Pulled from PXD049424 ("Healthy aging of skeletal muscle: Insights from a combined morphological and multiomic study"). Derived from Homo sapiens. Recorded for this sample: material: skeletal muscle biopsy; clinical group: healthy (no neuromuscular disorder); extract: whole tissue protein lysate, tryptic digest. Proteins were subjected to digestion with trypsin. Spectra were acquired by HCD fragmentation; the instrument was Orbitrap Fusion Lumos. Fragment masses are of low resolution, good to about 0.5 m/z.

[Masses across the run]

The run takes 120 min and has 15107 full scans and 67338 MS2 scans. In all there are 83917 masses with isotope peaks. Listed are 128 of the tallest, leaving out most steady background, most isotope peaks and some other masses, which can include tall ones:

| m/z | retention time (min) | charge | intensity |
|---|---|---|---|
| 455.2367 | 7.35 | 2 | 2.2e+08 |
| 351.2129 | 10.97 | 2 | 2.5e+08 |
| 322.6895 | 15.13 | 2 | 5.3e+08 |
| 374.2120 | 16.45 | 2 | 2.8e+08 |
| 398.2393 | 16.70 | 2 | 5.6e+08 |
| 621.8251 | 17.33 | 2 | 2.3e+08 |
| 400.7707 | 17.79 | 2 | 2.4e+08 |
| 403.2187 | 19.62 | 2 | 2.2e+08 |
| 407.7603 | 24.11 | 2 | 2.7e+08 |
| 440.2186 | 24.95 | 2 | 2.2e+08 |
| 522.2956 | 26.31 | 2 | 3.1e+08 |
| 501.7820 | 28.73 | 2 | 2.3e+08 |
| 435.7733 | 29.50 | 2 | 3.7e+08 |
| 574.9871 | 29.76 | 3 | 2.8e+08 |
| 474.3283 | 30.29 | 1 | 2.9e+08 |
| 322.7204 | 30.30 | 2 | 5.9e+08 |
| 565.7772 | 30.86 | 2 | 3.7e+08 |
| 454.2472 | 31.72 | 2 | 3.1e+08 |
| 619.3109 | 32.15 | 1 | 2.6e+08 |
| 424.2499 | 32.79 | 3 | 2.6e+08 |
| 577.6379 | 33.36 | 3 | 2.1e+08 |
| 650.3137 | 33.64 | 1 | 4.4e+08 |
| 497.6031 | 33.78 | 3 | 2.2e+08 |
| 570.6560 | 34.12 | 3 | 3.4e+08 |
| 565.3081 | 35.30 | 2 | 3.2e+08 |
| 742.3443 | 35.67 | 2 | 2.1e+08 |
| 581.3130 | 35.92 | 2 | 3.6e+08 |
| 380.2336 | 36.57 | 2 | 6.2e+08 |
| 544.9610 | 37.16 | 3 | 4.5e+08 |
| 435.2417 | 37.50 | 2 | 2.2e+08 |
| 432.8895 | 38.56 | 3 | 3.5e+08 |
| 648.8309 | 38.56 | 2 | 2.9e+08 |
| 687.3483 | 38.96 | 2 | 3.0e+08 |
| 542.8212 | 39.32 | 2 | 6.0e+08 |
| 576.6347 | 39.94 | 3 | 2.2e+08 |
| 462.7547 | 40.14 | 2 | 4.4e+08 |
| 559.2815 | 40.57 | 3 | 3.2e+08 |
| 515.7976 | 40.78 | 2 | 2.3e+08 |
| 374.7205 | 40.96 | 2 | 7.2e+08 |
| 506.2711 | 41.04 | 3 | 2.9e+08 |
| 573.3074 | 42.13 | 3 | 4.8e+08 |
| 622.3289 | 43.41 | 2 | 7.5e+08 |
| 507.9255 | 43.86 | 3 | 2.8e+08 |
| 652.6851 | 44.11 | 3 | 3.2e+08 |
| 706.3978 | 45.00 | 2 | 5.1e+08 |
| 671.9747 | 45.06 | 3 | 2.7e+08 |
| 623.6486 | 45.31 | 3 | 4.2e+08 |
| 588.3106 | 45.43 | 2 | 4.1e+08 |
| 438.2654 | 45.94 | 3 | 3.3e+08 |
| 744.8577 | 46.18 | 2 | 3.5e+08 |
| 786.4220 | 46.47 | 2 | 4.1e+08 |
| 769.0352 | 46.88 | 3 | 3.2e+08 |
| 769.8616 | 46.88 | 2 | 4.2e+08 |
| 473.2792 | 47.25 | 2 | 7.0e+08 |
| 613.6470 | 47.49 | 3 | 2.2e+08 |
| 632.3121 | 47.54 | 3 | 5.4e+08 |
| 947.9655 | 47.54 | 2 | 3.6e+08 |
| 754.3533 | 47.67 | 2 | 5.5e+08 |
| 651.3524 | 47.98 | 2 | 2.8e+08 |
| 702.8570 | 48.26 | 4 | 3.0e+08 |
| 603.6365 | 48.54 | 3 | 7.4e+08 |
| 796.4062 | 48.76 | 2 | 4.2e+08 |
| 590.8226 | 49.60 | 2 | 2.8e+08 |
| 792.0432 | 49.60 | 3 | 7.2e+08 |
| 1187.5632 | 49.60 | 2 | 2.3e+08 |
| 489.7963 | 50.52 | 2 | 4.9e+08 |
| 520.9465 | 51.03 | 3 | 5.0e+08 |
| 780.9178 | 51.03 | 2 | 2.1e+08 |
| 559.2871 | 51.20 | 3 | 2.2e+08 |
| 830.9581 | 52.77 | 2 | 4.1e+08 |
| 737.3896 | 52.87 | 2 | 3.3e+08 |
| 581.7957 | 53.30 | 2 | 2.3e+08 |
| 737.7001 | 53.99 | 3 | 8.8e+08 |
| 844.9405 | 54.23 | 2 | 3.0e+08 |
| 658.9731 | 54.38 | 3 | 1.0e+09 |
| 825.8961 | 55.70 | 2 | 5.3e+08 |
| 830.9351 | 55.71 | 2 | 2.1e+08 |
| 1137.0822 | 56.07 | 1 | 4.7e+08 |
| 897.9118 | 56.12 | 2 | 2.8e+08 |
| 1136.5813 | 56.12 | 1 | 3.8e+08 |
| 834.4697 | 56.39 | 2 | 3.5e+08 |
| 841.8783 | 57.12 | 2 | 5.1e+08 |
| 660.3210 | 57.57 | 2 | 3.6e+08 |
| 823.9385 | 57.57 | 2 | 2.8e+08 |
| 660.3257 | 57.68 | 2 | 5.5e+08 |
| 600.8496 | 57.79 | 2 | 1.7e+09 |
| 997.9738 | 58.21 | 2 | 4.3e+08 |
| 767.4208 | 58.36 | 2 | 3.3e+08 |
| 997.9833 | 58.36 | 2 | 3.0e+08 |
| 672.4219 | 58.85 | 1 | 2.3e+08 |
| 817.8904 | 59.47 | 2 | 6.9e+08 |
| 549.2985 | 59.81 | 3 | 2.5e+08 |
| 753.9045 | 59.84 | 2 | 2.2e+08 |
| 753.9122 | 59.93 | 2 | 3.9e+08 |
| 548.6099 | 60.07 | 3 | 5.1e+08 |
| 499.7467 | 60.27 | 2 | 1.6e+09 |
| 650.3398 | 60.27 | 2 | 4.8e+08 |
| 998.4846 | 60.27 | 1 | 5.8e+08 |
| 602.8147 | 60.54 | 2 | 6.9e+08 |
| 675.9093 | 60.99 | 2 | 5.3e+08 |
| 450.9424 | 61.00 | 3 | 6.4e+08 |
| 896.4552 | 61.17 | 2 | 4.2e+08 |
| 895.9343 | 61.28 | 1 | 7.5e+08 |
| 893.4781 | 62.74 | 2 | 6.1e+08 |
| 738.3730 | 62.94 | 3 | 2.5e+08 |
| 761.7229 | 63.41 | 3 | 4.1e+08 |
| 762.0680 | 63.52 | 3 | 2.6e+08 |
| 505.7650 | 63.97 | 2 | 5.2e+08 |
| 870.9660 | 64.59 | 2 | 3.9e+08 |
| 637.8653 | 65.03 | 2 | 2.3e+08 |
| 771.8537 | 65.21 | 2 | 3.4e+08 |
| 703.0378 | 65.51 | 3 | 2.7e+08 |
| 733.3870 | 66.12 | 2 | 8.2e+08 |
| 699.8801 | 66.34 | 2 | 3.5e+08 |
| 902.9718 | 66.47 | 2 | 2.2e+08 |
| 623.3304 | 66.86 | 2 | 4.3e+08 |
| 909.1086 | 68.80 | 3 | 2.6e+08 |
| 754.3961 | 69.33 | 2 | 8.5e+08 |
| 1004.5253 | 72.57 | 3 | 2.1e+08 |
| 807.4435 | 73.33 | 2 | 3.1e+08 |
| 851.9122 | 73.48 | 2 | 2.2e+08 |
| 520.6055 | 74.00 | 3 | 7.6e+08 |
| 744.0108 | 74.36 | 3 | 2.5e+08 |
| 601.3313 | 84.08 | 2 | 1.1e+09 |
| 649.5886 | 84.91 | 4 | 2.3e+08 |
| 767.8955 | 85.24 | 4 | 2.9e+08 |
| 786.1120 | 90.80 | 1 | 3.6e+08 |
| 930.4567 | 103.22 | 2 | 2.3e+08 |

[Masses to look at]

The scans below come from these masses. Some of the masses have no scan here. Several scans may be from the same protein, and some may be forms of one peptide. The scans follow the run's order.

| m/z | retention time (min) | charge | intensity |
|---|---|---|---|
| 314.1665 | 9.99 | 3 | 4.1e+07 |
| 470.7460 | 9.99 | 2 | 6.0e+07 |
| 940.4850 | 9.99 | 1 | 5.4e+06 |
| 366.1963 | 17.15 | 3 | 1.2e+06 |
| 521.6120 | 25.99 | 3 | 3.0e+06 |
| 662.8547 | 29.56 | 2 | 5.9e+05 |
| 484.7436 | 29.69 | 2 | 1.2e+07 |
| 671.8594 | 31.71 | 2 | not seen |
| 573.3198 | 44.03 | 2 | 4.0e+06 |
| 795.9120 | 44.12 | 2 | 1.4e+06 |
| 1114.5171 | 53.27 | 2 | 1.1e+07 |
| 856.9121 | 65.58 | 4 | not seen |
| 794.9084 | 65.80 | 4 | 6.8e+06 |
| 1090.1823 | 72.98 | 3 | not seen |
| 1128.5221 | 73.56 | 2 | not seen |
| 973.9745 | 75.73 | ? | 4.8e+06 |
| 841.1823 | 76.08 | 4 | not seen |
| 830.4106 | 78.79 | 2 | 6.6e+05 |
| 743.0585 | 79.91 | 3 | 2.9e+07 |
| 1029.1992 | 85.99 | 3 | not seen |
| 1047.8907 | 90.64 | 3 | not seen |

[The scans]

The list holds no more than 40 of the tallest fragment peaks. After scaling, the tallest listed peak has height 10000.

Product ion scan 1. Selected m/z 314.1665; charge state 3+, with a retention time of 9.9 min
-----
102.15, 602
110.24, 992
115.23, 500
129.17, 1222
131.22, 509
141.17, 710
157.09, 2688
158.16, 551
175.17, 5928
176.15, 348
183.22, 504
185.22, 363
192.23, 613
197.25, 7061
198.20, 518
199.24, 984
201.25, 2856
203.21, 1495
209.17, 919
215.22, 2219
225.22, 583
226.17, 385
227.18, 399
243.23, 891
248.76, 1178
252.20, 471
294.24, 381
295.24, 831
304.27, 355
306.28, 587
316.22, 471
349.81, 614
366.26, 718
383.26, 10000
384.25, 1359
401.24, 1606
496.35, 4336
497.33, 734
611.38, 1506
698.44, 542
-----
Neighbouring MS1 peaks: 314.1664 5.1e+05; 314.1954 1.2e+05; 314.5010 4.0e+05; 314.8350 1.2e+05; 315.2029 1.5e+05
Peaks accounted for: 102.15 a1 | 110.24 imm. H | 157.09 y1-H2O or y2 2+ | 175.17 y1 | 192.23 y3 2+ | 215.22 a2 | 225.22 b2-H2O | 243.23 b2 | 248.76 y4 2+ | 294.24 y2-H2O | 295.24 y2-NH3 | 349.81 y6 2+ | 366.26 y3-NH3 | 383.26 y3 | 384.25 y3 isotope | 496.35 y4 | 497.33 y4 isotope | 611.38 y5 | 698.44 y6
Candidate peptides:
1. ELSDIAHR (0.99)

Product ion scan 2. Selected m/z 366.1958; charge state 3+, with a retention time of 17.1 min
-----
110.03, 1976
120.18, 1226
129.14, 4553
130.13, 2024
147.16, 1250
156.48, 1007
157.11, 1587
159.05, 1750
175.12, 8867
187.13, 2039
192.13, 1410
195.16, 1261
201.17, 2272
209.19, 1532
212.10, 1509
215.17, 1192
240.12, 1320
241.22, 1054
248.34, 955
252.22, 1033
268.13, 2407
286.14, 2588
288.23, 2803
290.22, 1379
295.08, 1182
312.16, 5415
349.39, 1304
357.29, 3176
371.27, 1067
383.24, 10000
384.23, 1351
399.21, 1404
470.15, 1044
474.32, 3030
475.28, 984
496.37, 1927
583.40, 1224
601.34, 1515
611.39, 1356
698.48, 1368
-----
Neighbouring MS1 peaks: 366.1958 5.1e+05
Compared with scan 1, this peptide measures about 156.09 Da heavier. Shared peaks include scan 1's y1, y3, y3 2+, y4, y5 and y6. Moved by the same mass: scan 1's b2 to 399.21 (b3 here).
Peaks accounted for: 110.03 imm. H | 129.14 a1 | 157.11 b1 or y1-H2O | 175.12 y1 | 192.13 y3 2+ | 268.13 b2-H2O | 286.14 b2 | 312.16 y2 | 371.27 a3 | 383.24 y3 | 384.23 y3 isotope | 399.21 b3 | 496.37 y4 | 601.34 b5 | 611.39 y5 | 698.48 y6
Candidate peptides:
1. [Formyl]-KELSDIAHR (0.75)
2. anything else (0.25)

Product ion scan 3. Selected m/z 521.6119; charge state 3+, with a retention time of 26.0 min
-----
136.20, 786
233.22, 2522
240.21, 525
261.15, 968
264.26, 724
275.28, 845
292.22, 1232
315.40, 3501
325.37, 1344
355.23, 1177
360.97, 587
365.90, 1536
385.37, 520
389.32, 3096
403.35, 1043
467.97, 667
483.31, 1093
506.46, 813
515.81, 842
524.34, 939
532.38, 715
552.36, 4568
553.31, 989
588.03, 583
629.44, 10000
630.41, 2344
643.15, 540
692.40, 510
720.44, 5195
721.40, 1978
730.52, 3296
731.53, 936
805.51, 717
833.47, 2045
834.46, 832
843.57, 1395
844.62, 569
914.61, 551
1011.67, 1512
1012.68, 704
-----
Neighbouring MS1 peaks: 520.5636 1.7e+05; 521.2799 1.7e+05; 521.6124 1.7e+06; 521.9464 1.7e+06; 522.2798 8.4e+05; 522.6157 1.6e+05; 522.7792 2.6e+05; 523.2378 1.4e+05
Peaks accounted for: 136.20 imm. Y | 233.22 a2 | 261.15 b2 | 275.28 y2 | 315.40 y5 2+ | 325.37 b5 2+ | 360.97 b6 2+ | 365.90 y6 2+ | 385.37 y3-H2O | 389.32 b3 | 403.35 y3 | 467.97 b8 2+ | 506.46 y9 2+ | 515.81 precursor-H2O 3+ | 524.34 a4 | 532.38 y4 | 552.36 b4 | 553.31 b4 isotope | 588.03 y10 2+ | 629.44 y5 | 630.41 y5 isotope | 643.15 y11-H2O 2+ | 720.44 b6 | 721.40 b6 isotope | 730.52 y6 | 731.53 y6 isotope | 805.51 a7 | 833.47 b7 | 834.46 b7 isotope | 843.57 y7 | 844.62 y7 isotope | 914.61 y8 | 1011.67 y9 | 1012.68 y9 isotope
Candidate peptides:
1. PYQYPALTPEQKK (0.99)

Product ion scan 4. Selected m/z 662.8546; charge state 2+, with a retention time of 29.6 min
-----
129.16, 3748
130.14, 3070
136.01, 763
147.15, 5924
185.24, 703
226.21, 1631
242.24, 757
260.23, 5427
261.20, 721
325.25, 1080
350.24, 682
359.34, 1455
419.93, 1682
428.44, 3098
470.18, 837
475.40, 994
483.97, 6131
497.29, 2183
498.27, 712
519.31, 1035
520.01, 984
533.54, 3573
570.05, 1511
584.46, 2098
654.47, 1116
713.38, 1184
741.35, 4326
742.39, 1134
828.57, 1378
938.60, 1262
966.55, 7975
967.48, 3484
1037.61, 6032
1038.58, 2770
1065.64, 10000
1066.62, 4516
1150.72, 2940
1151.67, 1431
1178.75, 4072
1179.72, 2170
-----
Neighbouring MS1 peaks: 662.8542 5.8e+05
Peaks accounted for: 129.16 y1-H2O | 147.15 y1 | 242.24 y2-H2O | 260.23 y2 | 359.34 y3 | 419.93 b8 2+ | 483.97 b9 2+ | 497.29 b5 | 498.27 b5 isotope | 533.54 b10 2+ | 570.05 y10 2+ | 584.46 y5 | 713.38 a7 | 741.35 b7 | 742.39 b7 isotope | 828.57 y7 | 966.55 b9 | 967.48 b9 isotope | 1065.64 b10 | 1066.62 b10 isotope | 1150.72 a11 | 1178.75 b11 | 1179.72 b11 isotope
Candidate peptides:
1. ADD[Dehydrated]GRPFPQVIK (0.80)
2. AD[Dehydrated]DGRPFPQVIK (0.05)
Localization is not certain.

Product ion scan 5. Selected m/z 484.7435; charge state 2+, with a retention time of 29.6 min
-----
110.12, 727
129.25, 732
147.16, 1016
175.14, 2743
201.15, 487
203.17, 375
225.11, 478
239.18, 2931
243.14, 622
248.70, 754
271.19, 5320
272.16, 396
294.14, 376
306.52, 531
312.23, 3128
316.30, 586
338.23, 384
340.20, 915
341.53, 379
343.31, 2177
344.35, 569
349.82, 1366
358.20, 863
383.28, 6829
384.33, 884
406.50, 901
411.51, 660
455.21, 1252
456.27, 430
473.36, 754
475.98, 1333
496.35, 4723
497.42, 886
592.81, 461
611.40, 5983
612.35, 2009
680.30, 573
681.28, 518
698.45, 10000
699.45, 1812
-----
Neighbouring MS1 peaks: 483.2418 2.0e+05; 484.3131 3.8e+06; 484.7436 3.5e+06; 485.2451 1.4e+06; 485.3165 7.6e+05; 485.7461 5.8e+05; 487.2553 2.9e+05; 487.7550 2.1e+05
Against scan 1, the neutral mass is about 27.99 Da heavier. The peaks in common include scan 1's y1, y3, y4, y4 2+, y5, y6 and y6 2+. Shifted by that mass: that scan's b2 to 271.19.
Peaks accounted for: 110.12 imm. H | 175.14 y1 | 243.14 a2 | 248.70 y4 2+ | 271.19 b2 | 294.14 y2-H2O | 312.23 y2 | 340.20 b3-H2O | 349.82 y6 2+ | 358.20 b3 | 383.28 y3 | 384.33 y3 isotope | 406.50 y7 2+ | 455.21 b4-H2O | 456.27 b4-H2O isotope | 473.36 b4 | 475.98 precursor-H2O 2+ | 496.35 y4 | 497.42 y4 isotope | 611.40 y5 | 612.35 y5 isotope | 698.45 y6 | 699.45 y6 isotope
Candidate peptides:
1. [Formyl]-ELSDIAHR (0.85)
2. anything else (0.15)

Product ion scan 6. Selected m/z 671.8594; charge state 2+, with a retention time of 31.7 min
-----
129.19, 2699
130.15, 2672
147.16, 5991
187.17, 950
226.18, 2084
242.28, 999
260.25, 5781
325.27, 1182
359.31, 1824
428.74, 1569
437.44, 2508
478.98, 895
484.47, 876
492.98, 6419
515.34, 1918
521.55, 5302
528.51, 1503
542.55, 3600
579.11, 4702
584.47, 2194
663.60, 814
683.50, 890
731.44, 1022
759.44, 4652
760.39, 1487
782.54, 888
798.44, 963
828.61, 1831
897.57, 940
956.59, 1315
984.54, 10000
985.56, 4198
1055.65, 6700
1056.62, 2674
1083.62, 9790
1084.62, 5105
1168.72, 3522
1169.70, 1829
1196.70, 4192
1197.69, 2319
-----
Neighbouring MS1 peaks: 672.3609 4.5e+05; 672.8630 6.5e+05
Peaks accounted for: 129.19 y1-H2O | 147.16 y1 | 187.17 b2 | 242.28 y2-H2O | 260.25 y2 | 359.31 y3 or b4 | 428.74 b8 2+ | 492.98 y8 2+ or b9 2+ | 515.34 b5 | 521.55 y9 2+ | 542.55 b10 2+ | 579.11 y10 2+ | 584.47 y5 | 731.44 y6 | 759.44 b7 | 760.39 b7 isotope | 828.61 y7 | 956.59 a9 | 984.54 b9 or y8 | 1083.62 b10 | 1084.62 b10 isotope | 1196.70 b11 | 1197.69 b11 isotope
Candidate peptides:
1. ADDGRPFPQVIK (0.99)

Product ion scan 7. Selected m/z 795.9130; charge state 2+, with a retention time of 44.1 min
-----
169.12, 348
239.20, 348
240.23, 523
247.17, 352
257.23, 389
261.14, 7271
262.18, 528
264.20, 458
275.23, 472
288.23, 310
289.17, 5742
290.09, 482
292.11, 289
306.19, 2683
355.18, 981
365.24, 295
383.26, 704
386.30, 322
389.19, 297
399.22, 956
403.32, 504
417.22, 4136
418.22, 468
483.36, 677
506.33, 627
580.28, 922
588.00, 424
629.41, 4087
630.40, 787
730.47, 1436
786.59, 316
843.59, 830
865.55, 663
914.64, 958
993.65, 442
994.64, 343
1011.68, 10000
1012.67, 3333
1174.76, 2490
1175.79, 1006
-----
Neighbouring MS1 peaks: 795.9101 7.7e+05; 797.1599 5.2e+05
Against scan 3, this peptide measures about 28.00 Da heavier. Shared peaks include scan 3's y3, y5, y6, y7, y8, y9, y9 2+ and y10 2+. Moved by the same mass: scan 3's b2 to 289.17, b3 to 417.22, b4 to 580.28.
Peaks accounted for: 257.23 y2-H2O | 261.14 a2 | 275.23 y2 | 289.17 b2 | 386.30 y3-NH3 | 389.19 a3 | 399.22 b3-H2O | 403.32 y3 | 417.22 b3 | 418.22 b3 isotope | 506.33 y9 2+ | 580.28 b4 | 588.00 y10 2+ | 629.41 y5 | 630.40 y5 isotope | 730.47 y6 | 843.59 y7 | 914.64 y8 | 993.65 y9-H2O | 1011.68 y9 | 1012.67 y9 isotope | 1174.76 y10 | 1175.79 y10 isotope
Candidate peptides:
1. [Formyl]-PYQYPALTPEQKK (0.85)
2. anything else (0.15)

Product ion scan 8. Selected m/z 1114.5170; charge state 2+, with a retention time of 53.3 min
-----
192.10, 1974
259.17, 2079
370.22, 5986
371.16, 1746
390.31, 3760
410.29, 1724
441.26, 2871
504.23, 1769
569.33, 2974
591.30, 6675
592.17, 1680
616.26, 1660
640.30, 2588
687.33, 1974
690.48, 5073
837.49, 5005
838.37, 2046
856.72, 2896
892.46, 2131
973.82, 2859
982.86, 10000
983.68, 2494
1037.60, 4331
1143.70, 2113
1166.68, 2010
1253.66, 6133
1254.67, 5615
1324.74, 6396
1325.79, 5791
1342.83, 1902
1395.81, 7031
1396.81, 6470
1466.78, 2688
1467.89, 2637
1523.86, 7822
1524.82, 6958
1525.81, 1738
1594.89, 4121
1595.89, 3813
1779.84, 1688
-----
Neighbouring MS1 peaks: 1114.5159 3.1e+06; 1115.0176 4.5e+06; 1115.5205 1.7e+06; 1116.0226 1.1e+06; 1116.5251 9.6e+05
Peaks accounted for: 390.31 y3 | 504.23 y4 | 591.30 y5 | 592.17 y5 isotope | 616.26 b6-H2O | 687.33 b7-H2O | 690.48 y6 | 837.49 y7 | 838.37 y7 isotope | 973.82 y20-H2O 2+ | 982.86 y20 2+ | 1037.60 y9 | 1166.68 y10 | 1253.66 y11 | 1254.67 y11 isotope | 1324.74 y12 | 1325.79 y12 isotope | 1395.81 y13 | 1396.81 y13 isotope | 1466.78 y14 | 1467.89 y14 isotope | 1523.86 y15 | 1524.82 y15 isotope | 1594.89 y16 | 1595.89 y16 isotope | 1779.84 y18
Candidate peptides:
1. YTPSGQAGAAASESLFVSNHAY (0.99)

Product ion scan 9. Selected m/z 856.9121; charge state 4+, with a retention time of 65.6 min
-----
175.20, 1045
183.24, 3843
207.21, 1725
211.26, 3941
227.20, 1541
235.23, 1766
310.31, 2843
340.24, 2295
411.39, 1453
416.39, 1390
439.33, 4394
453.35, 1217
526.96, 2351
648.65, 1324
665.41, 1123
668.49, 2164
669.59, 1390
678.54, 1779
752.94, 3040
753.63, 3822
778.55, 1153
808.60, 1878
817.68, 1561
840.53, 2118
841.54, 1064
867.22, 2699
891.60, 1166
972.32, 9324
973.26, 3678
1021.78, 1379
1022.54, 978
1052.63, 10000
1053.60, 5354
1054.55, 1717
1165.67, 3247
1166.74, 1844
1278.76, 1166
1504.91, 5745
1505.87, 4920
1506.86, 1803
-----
Peaks accounted for: 175.20 y1 | 207.21 a2 | 235.23 b2 | 416.39 y3 | 526.96 y9 2+ | 648.65 y17 3+ | 668.49 y5 | 752.94 y13 2+ | 808.60 y14-H2O 2+ | 817.68 y14 2+ | 840.53 y7 | 841.54 y7 isotope | 867.22 y15 2+ | 972.32 y17 2+ | 1021.78 y18 2+ | 1052.63 y9 | 1053.60 y9 isotope | 1165.67 y10 | 1166.74 y10 isotope | 1278.76 y11 | 1504.91 y13 | 1505.87 y13 isotope
Candidate peptides:
1. YASIC[Glutathione]QQNGIVPIVEPEILPDGDHDLKR (0.35)
2. anything else (0.65)

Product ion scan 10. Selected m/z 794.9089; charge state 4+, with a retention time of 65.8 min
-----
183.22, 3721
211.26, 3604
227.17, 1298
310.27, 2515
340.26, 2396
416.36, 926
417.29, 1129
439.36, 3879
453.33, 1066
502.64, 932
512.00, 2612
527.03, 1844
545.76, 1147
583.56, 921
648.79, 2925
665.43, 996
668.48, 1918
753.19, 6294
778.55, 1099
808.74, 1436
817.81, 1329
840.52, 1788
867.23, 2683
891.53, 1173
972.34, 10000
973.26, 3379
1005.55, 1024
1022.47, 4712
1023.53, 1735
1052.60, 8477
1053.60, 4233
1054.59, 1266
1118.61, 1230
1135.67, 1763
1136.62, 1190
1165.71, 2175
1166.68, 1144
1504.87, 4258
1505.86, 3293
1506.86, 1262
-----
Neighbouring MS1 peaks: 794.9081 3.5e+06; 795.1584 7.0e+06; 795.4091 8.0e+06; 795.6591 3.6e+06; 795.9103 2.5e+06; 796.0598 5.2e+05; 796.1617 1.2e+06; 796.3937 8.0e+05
Peaks accounted for: 416.36 y3 | 417.29 b4-H2O | 512.00 b9 2+ | 527.03 y9 2+ | 545.76 y14 3+ | 583.56 y10 2+ | 648.79 y17 3+ | 668.48 y5 | 753.19 y13 2+ | 808.74 y14-H2O 2+ | 817.81 y14 2+ | 840.52 y7 | 867.23 y15 2+ | 972.34 y17 2+ | 1005.55 y27 3+ or b9-NH3 | 1022.47 b9 | 1023.53 b9 isotope | 1052.60 y9 | 1053.60 y9 isotope | 1118.61 b10-NH3 | 1135.67 b10 | 1136.62 b10 isotope | 1165.71 y10 | 1166.68 y10 isotope | 1504.87 y13 | 1505.86 y13 isotope
Candidate peptides:
1. YASIC[Carbamidomethyl]QQNGIVPIVEPEILPDGDHDLKR (0.90)

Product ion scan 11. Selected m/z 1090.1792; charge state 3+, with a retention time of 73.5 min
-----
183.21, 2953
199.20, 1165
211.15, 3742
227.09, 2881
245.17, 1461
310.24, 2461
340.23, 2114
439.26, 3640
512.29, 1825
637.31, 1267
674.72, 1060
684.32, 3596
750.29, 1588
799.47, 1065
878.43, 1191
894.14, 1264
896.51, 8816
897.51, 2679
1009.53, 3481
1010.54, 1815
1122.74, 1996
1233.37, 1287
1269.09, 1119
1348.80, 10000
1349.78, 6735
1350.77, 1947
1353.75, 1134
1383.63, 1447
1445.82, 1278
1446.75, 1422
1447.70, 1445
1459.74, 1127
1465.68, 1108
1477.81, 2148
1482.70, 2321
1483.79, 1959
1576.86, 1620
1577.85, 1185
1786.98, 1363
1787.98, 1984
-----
Peaks accounted for: 512.29 y4 | 684.32 y6 | 799.47 y7 | 878.43 y8-H2O | 894.14 y16 2+ | 896.51 y8 | 897.51 y8 isotope | 1009.53 y9 | 1010.54 y9 isotope | 1122.74 y10 | 1348.80 y12 | 1349.78 y12 isotope | 1383.63 b10 | 1447.70 b24 2+ | 1459.74 y13-H2O | 1465.68 b11-NH3 | 1477.81 y13 | 1482.70 b11 | 1483.79 b11 isotope | 1576.86 y14 | 1577.85 y14 isotope | 1786.98 y16
Candidate peptides:
1. YASIC[Glutathione]QQNGIVPIVEPEILPDGDHDLK (0.35)
2. anything else (0.65)

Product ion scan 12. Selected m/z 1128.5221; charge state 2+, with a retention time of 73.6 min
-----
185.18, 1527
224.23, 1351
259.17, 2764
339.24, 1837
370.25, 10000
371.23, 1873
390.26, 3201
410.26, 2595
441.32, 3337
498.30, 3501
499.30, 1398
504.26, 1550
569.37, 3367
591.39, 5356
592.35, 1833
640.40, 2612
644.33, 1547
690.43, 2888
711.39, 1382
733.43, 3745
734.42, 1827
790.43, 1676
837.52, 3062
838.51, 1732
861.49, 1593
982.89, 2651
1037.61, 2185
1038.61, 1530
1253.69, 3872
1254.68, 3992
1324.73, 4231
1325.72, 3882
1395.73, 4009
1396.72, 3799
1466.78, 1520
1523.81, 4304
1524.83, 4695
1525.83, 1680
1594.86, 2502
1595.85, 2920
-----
Compared with scan 8, this peptide measures about 28.01 Da heavier. Shared peaks include scan 8's y9, y11, y12, y13, y14, y15, y16 and y20 2+.
Peaks accounted for: 390.26 y3 or b3 | 504.26 y4 | 591.39 y5 | 592.35 y5 isotope | 644.33 b6-H2O | 690.43 y6 | 733.43 b7 | 734.42 b7 isotope | 790.43 b8 | 837.52 y7 | 838.51 y7 isotope | 861.49 b9 | 982.89 y20 2+ | 1037.61 y9 | 1038.61 y9 isotope | 1253.69 y11 | 1324.73 y12 | 1325.72 y12 isotope | 1395.73 y13 | 1396.72 y13 isotope | 1466.78 y14 | 1523.81 y15 | 1524.83 y15 isotope | 1594.86 y16 | 1595.85 y16 isotope
Candidate peptides:
1. [Formyl]-YTPSGQAGAAASESLFVSNHAY (0.55)
2. YTPS[Formyl]GQAGAAASESLFVSNHAY (0.10)
3. YT[Formyl]PSGQAGAAASESLFVSNHAY (0.10)
4. anything else (0.25)
Localization is not certain.

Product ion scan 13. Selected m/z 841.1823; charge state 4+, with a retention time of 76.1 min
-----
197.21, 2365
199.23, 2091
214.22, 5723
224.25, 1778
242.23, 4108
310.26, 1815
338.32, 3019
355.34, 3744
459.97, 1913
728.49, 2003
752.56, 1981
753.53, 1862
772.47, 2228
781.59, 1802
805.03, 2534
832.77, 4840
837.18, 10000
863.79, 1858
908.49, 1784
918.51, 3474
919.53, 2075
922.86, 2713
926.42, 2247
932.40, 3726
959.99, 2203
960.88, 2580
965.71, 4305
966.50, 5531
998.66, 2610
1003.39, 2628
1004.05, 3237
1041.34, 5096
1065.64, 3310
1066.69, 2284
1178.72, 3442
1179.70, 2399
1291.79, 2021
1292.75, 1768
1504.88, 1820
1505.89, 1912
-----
Peaks accounted for: none made
Candidate peptides: unknown

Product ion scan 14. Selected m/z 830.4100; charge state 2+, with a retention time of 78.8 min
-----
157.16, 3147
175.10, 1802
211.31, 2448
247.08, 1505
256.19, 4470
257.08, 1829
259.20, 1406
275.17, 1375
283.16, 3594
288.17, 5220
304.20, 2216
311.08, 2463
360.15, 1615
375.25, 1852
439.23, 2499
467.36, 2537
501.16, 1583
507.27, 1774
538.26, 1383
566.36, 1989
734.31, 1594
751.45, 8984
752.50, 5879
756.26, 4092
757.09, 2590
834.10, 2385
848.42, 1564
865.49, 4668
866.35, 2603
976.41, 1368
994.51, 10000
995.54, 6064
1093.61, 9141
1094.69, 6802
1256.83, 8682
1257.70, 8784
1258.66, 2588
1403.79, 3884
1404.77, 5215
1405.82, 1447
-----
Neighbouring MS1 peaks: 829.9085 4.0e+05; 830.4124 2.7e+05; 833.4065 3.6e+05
Peaks accounted for: 157.16 b2 | 175.10 y1 | 256.19 b3 | 360.15 y3 | 375.25 a4 | 507.27 y4 | 566.36 b5 | 751.45 y6 | 848.42 y7-H2O | 995.54 y8 | 1257.70 y10 | 1258.66 y10 isotope | 1404.77 y11 | 1405.82 y11 isotope
Candidate peptides:
1. VGVFYVEN[Deamidated]PFFGQR (0.60)
2. VGVFYVENPFFGQR isolated at M+1 (0.15)
3. anything else (0.25)
Deamidation and a 13C precursor both add about 1 Da.

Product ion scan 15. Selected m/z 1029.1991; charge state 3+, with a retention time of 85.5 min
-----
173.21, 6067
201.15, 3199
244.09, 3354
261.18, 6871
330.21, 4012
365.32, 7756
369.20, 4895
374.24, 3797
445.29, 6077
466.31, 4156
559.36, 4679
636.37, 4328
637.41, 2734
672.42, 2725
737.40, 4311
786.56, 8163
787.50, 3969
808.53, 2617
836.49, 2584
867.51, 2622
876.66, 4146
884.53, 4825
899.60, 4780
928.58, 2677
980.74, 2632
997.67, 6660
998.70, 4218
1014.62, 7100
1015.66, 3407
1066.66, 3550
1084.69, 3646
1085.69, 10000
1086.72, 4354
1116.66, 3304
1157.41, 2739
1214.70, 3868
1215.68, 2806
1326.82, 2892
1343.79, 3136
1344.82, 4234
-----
Peaks accounted for: 173.21 a2 | 201.15 b2 | 261.18 y2 | 374.24 y3 | 445.29 y4 | 466.31 b5 | 559.36 y5 | 672.42 y6 | 786.56 y7 | 787.50 y7 isotope | 808.53 a9 | 836.49 b9 | 899.60 y8 | 1014.62 y9 | 1015.66 y9 isotope | 1084.69 b11 | 1085.69 y10 | 1086.72 y10 isotope | 1214.70 y11 | 1215.68 y11 isotope | 1326.82 y12-NH3 | 1343.79 y12
Candidate peptides:
1. TVPPAVTGITFLSGGQSEEEAS[Formyl]INLNAINK (0.90)

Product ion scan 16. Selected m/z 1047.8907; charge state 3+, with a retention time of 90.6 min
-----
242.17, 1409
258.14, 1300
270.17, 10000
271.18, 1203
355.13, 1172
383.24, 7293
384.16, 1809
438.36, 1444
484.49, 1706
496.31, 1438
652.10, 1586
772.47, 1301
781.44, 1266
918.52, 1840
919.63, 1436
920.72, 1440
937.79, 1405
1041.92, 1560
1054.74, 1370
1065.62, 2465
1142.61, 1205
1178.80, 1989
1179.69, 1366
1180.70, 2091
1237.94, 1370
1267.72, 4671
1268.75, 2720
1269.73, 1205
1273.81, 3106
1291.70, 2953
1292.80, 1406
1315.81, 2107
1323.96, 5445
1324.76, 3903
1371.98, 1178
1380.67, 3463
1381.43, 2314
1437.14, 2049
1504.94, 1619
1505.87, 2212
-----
Peaks accounted for: 242.17 a2 | 258.14 y2-NH3 | 270.17 b2 | 383.24 b3 | 384.16 b3 isotope | 438.36 y3 | 496.31 b4 | 781.44 y6 | 918.52 y7 | 920.72 y24 3+ | 1041.92 precursor-H2O 3+ | 1054.74 b9 | 1065.62 y8 | 1178.80 y9 | 1179.69 y9 isotope | 1237.94 y21 2+ | 1267.72 b11 | 1268.75 b11 isotope | 1291.70 y10 | 1292.80 y10 isotope | 1323.96 y23 2+ | 1380.67 y24 2+ | 1437.14 y25 2+ | 1504.94 y13
Candidate peptides:
1. [Formyl]-QLLLTADDRVNPC[Carbamidomethyl]IGGVILFHETLYQK (0.90)

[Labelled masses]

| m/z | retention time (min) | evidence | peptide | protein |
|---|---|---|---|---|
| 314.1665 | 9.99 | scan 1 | ELSDIAHR | ALDOA |
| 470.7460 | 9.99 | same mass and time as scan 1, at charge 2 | ELSDIAHR | ALDOA |
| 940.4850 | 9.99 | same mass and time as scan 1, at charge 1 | ELSDIAHR | ALDOA |
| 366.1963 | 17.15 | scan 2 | [Formyl]-KELSDIAHR (uncertain) | ALDOA, if the peptide is right |
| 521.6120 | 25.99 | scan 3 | PYQYPALTPEQKK | ALDOA |
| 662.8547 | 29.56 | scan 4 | ADD[Dehydrated]GRPFPQVIK (site uncertain) | ALDOA |
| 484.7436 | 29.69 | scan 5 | [Formyl]-ELSDIAHR | ALDOA |
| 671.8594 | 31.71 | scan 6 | ADDGRPFPQVIK | ALDOA |
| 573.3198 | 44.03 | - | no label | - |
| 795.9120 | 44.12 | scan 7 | [Formyl]-PYQYPALTPEQKK | ALDOA |
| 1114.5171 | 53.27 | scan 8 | YTPSGQAGAAASESLFVSNHAY | ALDOA |
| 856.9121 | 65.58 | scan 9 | YASIC[Glutathione]QQNGIVPIVEPEILPDGDHDLKR (only a guess) | ALDOA (or a close relative), if the peptide is right |
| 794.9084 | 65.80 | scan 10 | YASIC[Carbamidomethyl]QQNGIVPIVEPEILPDGDHDLKR | ALDOA (or a close relative) |
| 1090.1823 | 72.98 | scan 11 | YASIC[Glutathione]QQNGIVPIVEPEILPDGDHDLK (only a guess) | ALDOA (or a close relative), if the peptide is right |
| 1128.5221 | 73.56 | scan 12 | [Formyl]-YTPSGQAGAAASESLFVSNHAY (uncertain) | ALDOA, if the peptide is right |
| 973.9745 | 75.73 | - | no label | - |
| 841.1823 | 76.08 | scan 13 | no label | - |
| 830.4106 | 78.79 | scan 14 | VGVFYVEN[Deamidated]PFFGQR (uncertain) | PADI2, if the peptide is right |
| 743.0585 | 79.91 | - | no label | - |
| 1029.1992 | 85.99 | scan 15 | TVPPAVTGITFLSGGQSEEEAS[Formyl]INLNAINK | ALDOA |
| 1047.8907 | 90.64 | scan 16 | [Formyl]-QLLLTADDRVNPC[Carbamidomethyl]IGGVILFHETLYQK | ALDOA |

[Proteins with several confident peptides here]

- Scans 1, 3, 4, 5, 6, 7, 8, 10, 15 and 16: 7 peptides of Fructose-bisphosphate aldolase A (ALDOA, P04075). These scans cover residues 2-22, 61-99, 174-201, 260-289 and 343-364 of its 364 residues. 1 of the peptides could also come from a close relative. Scans 2, 9, 11 and 12 may belong here too.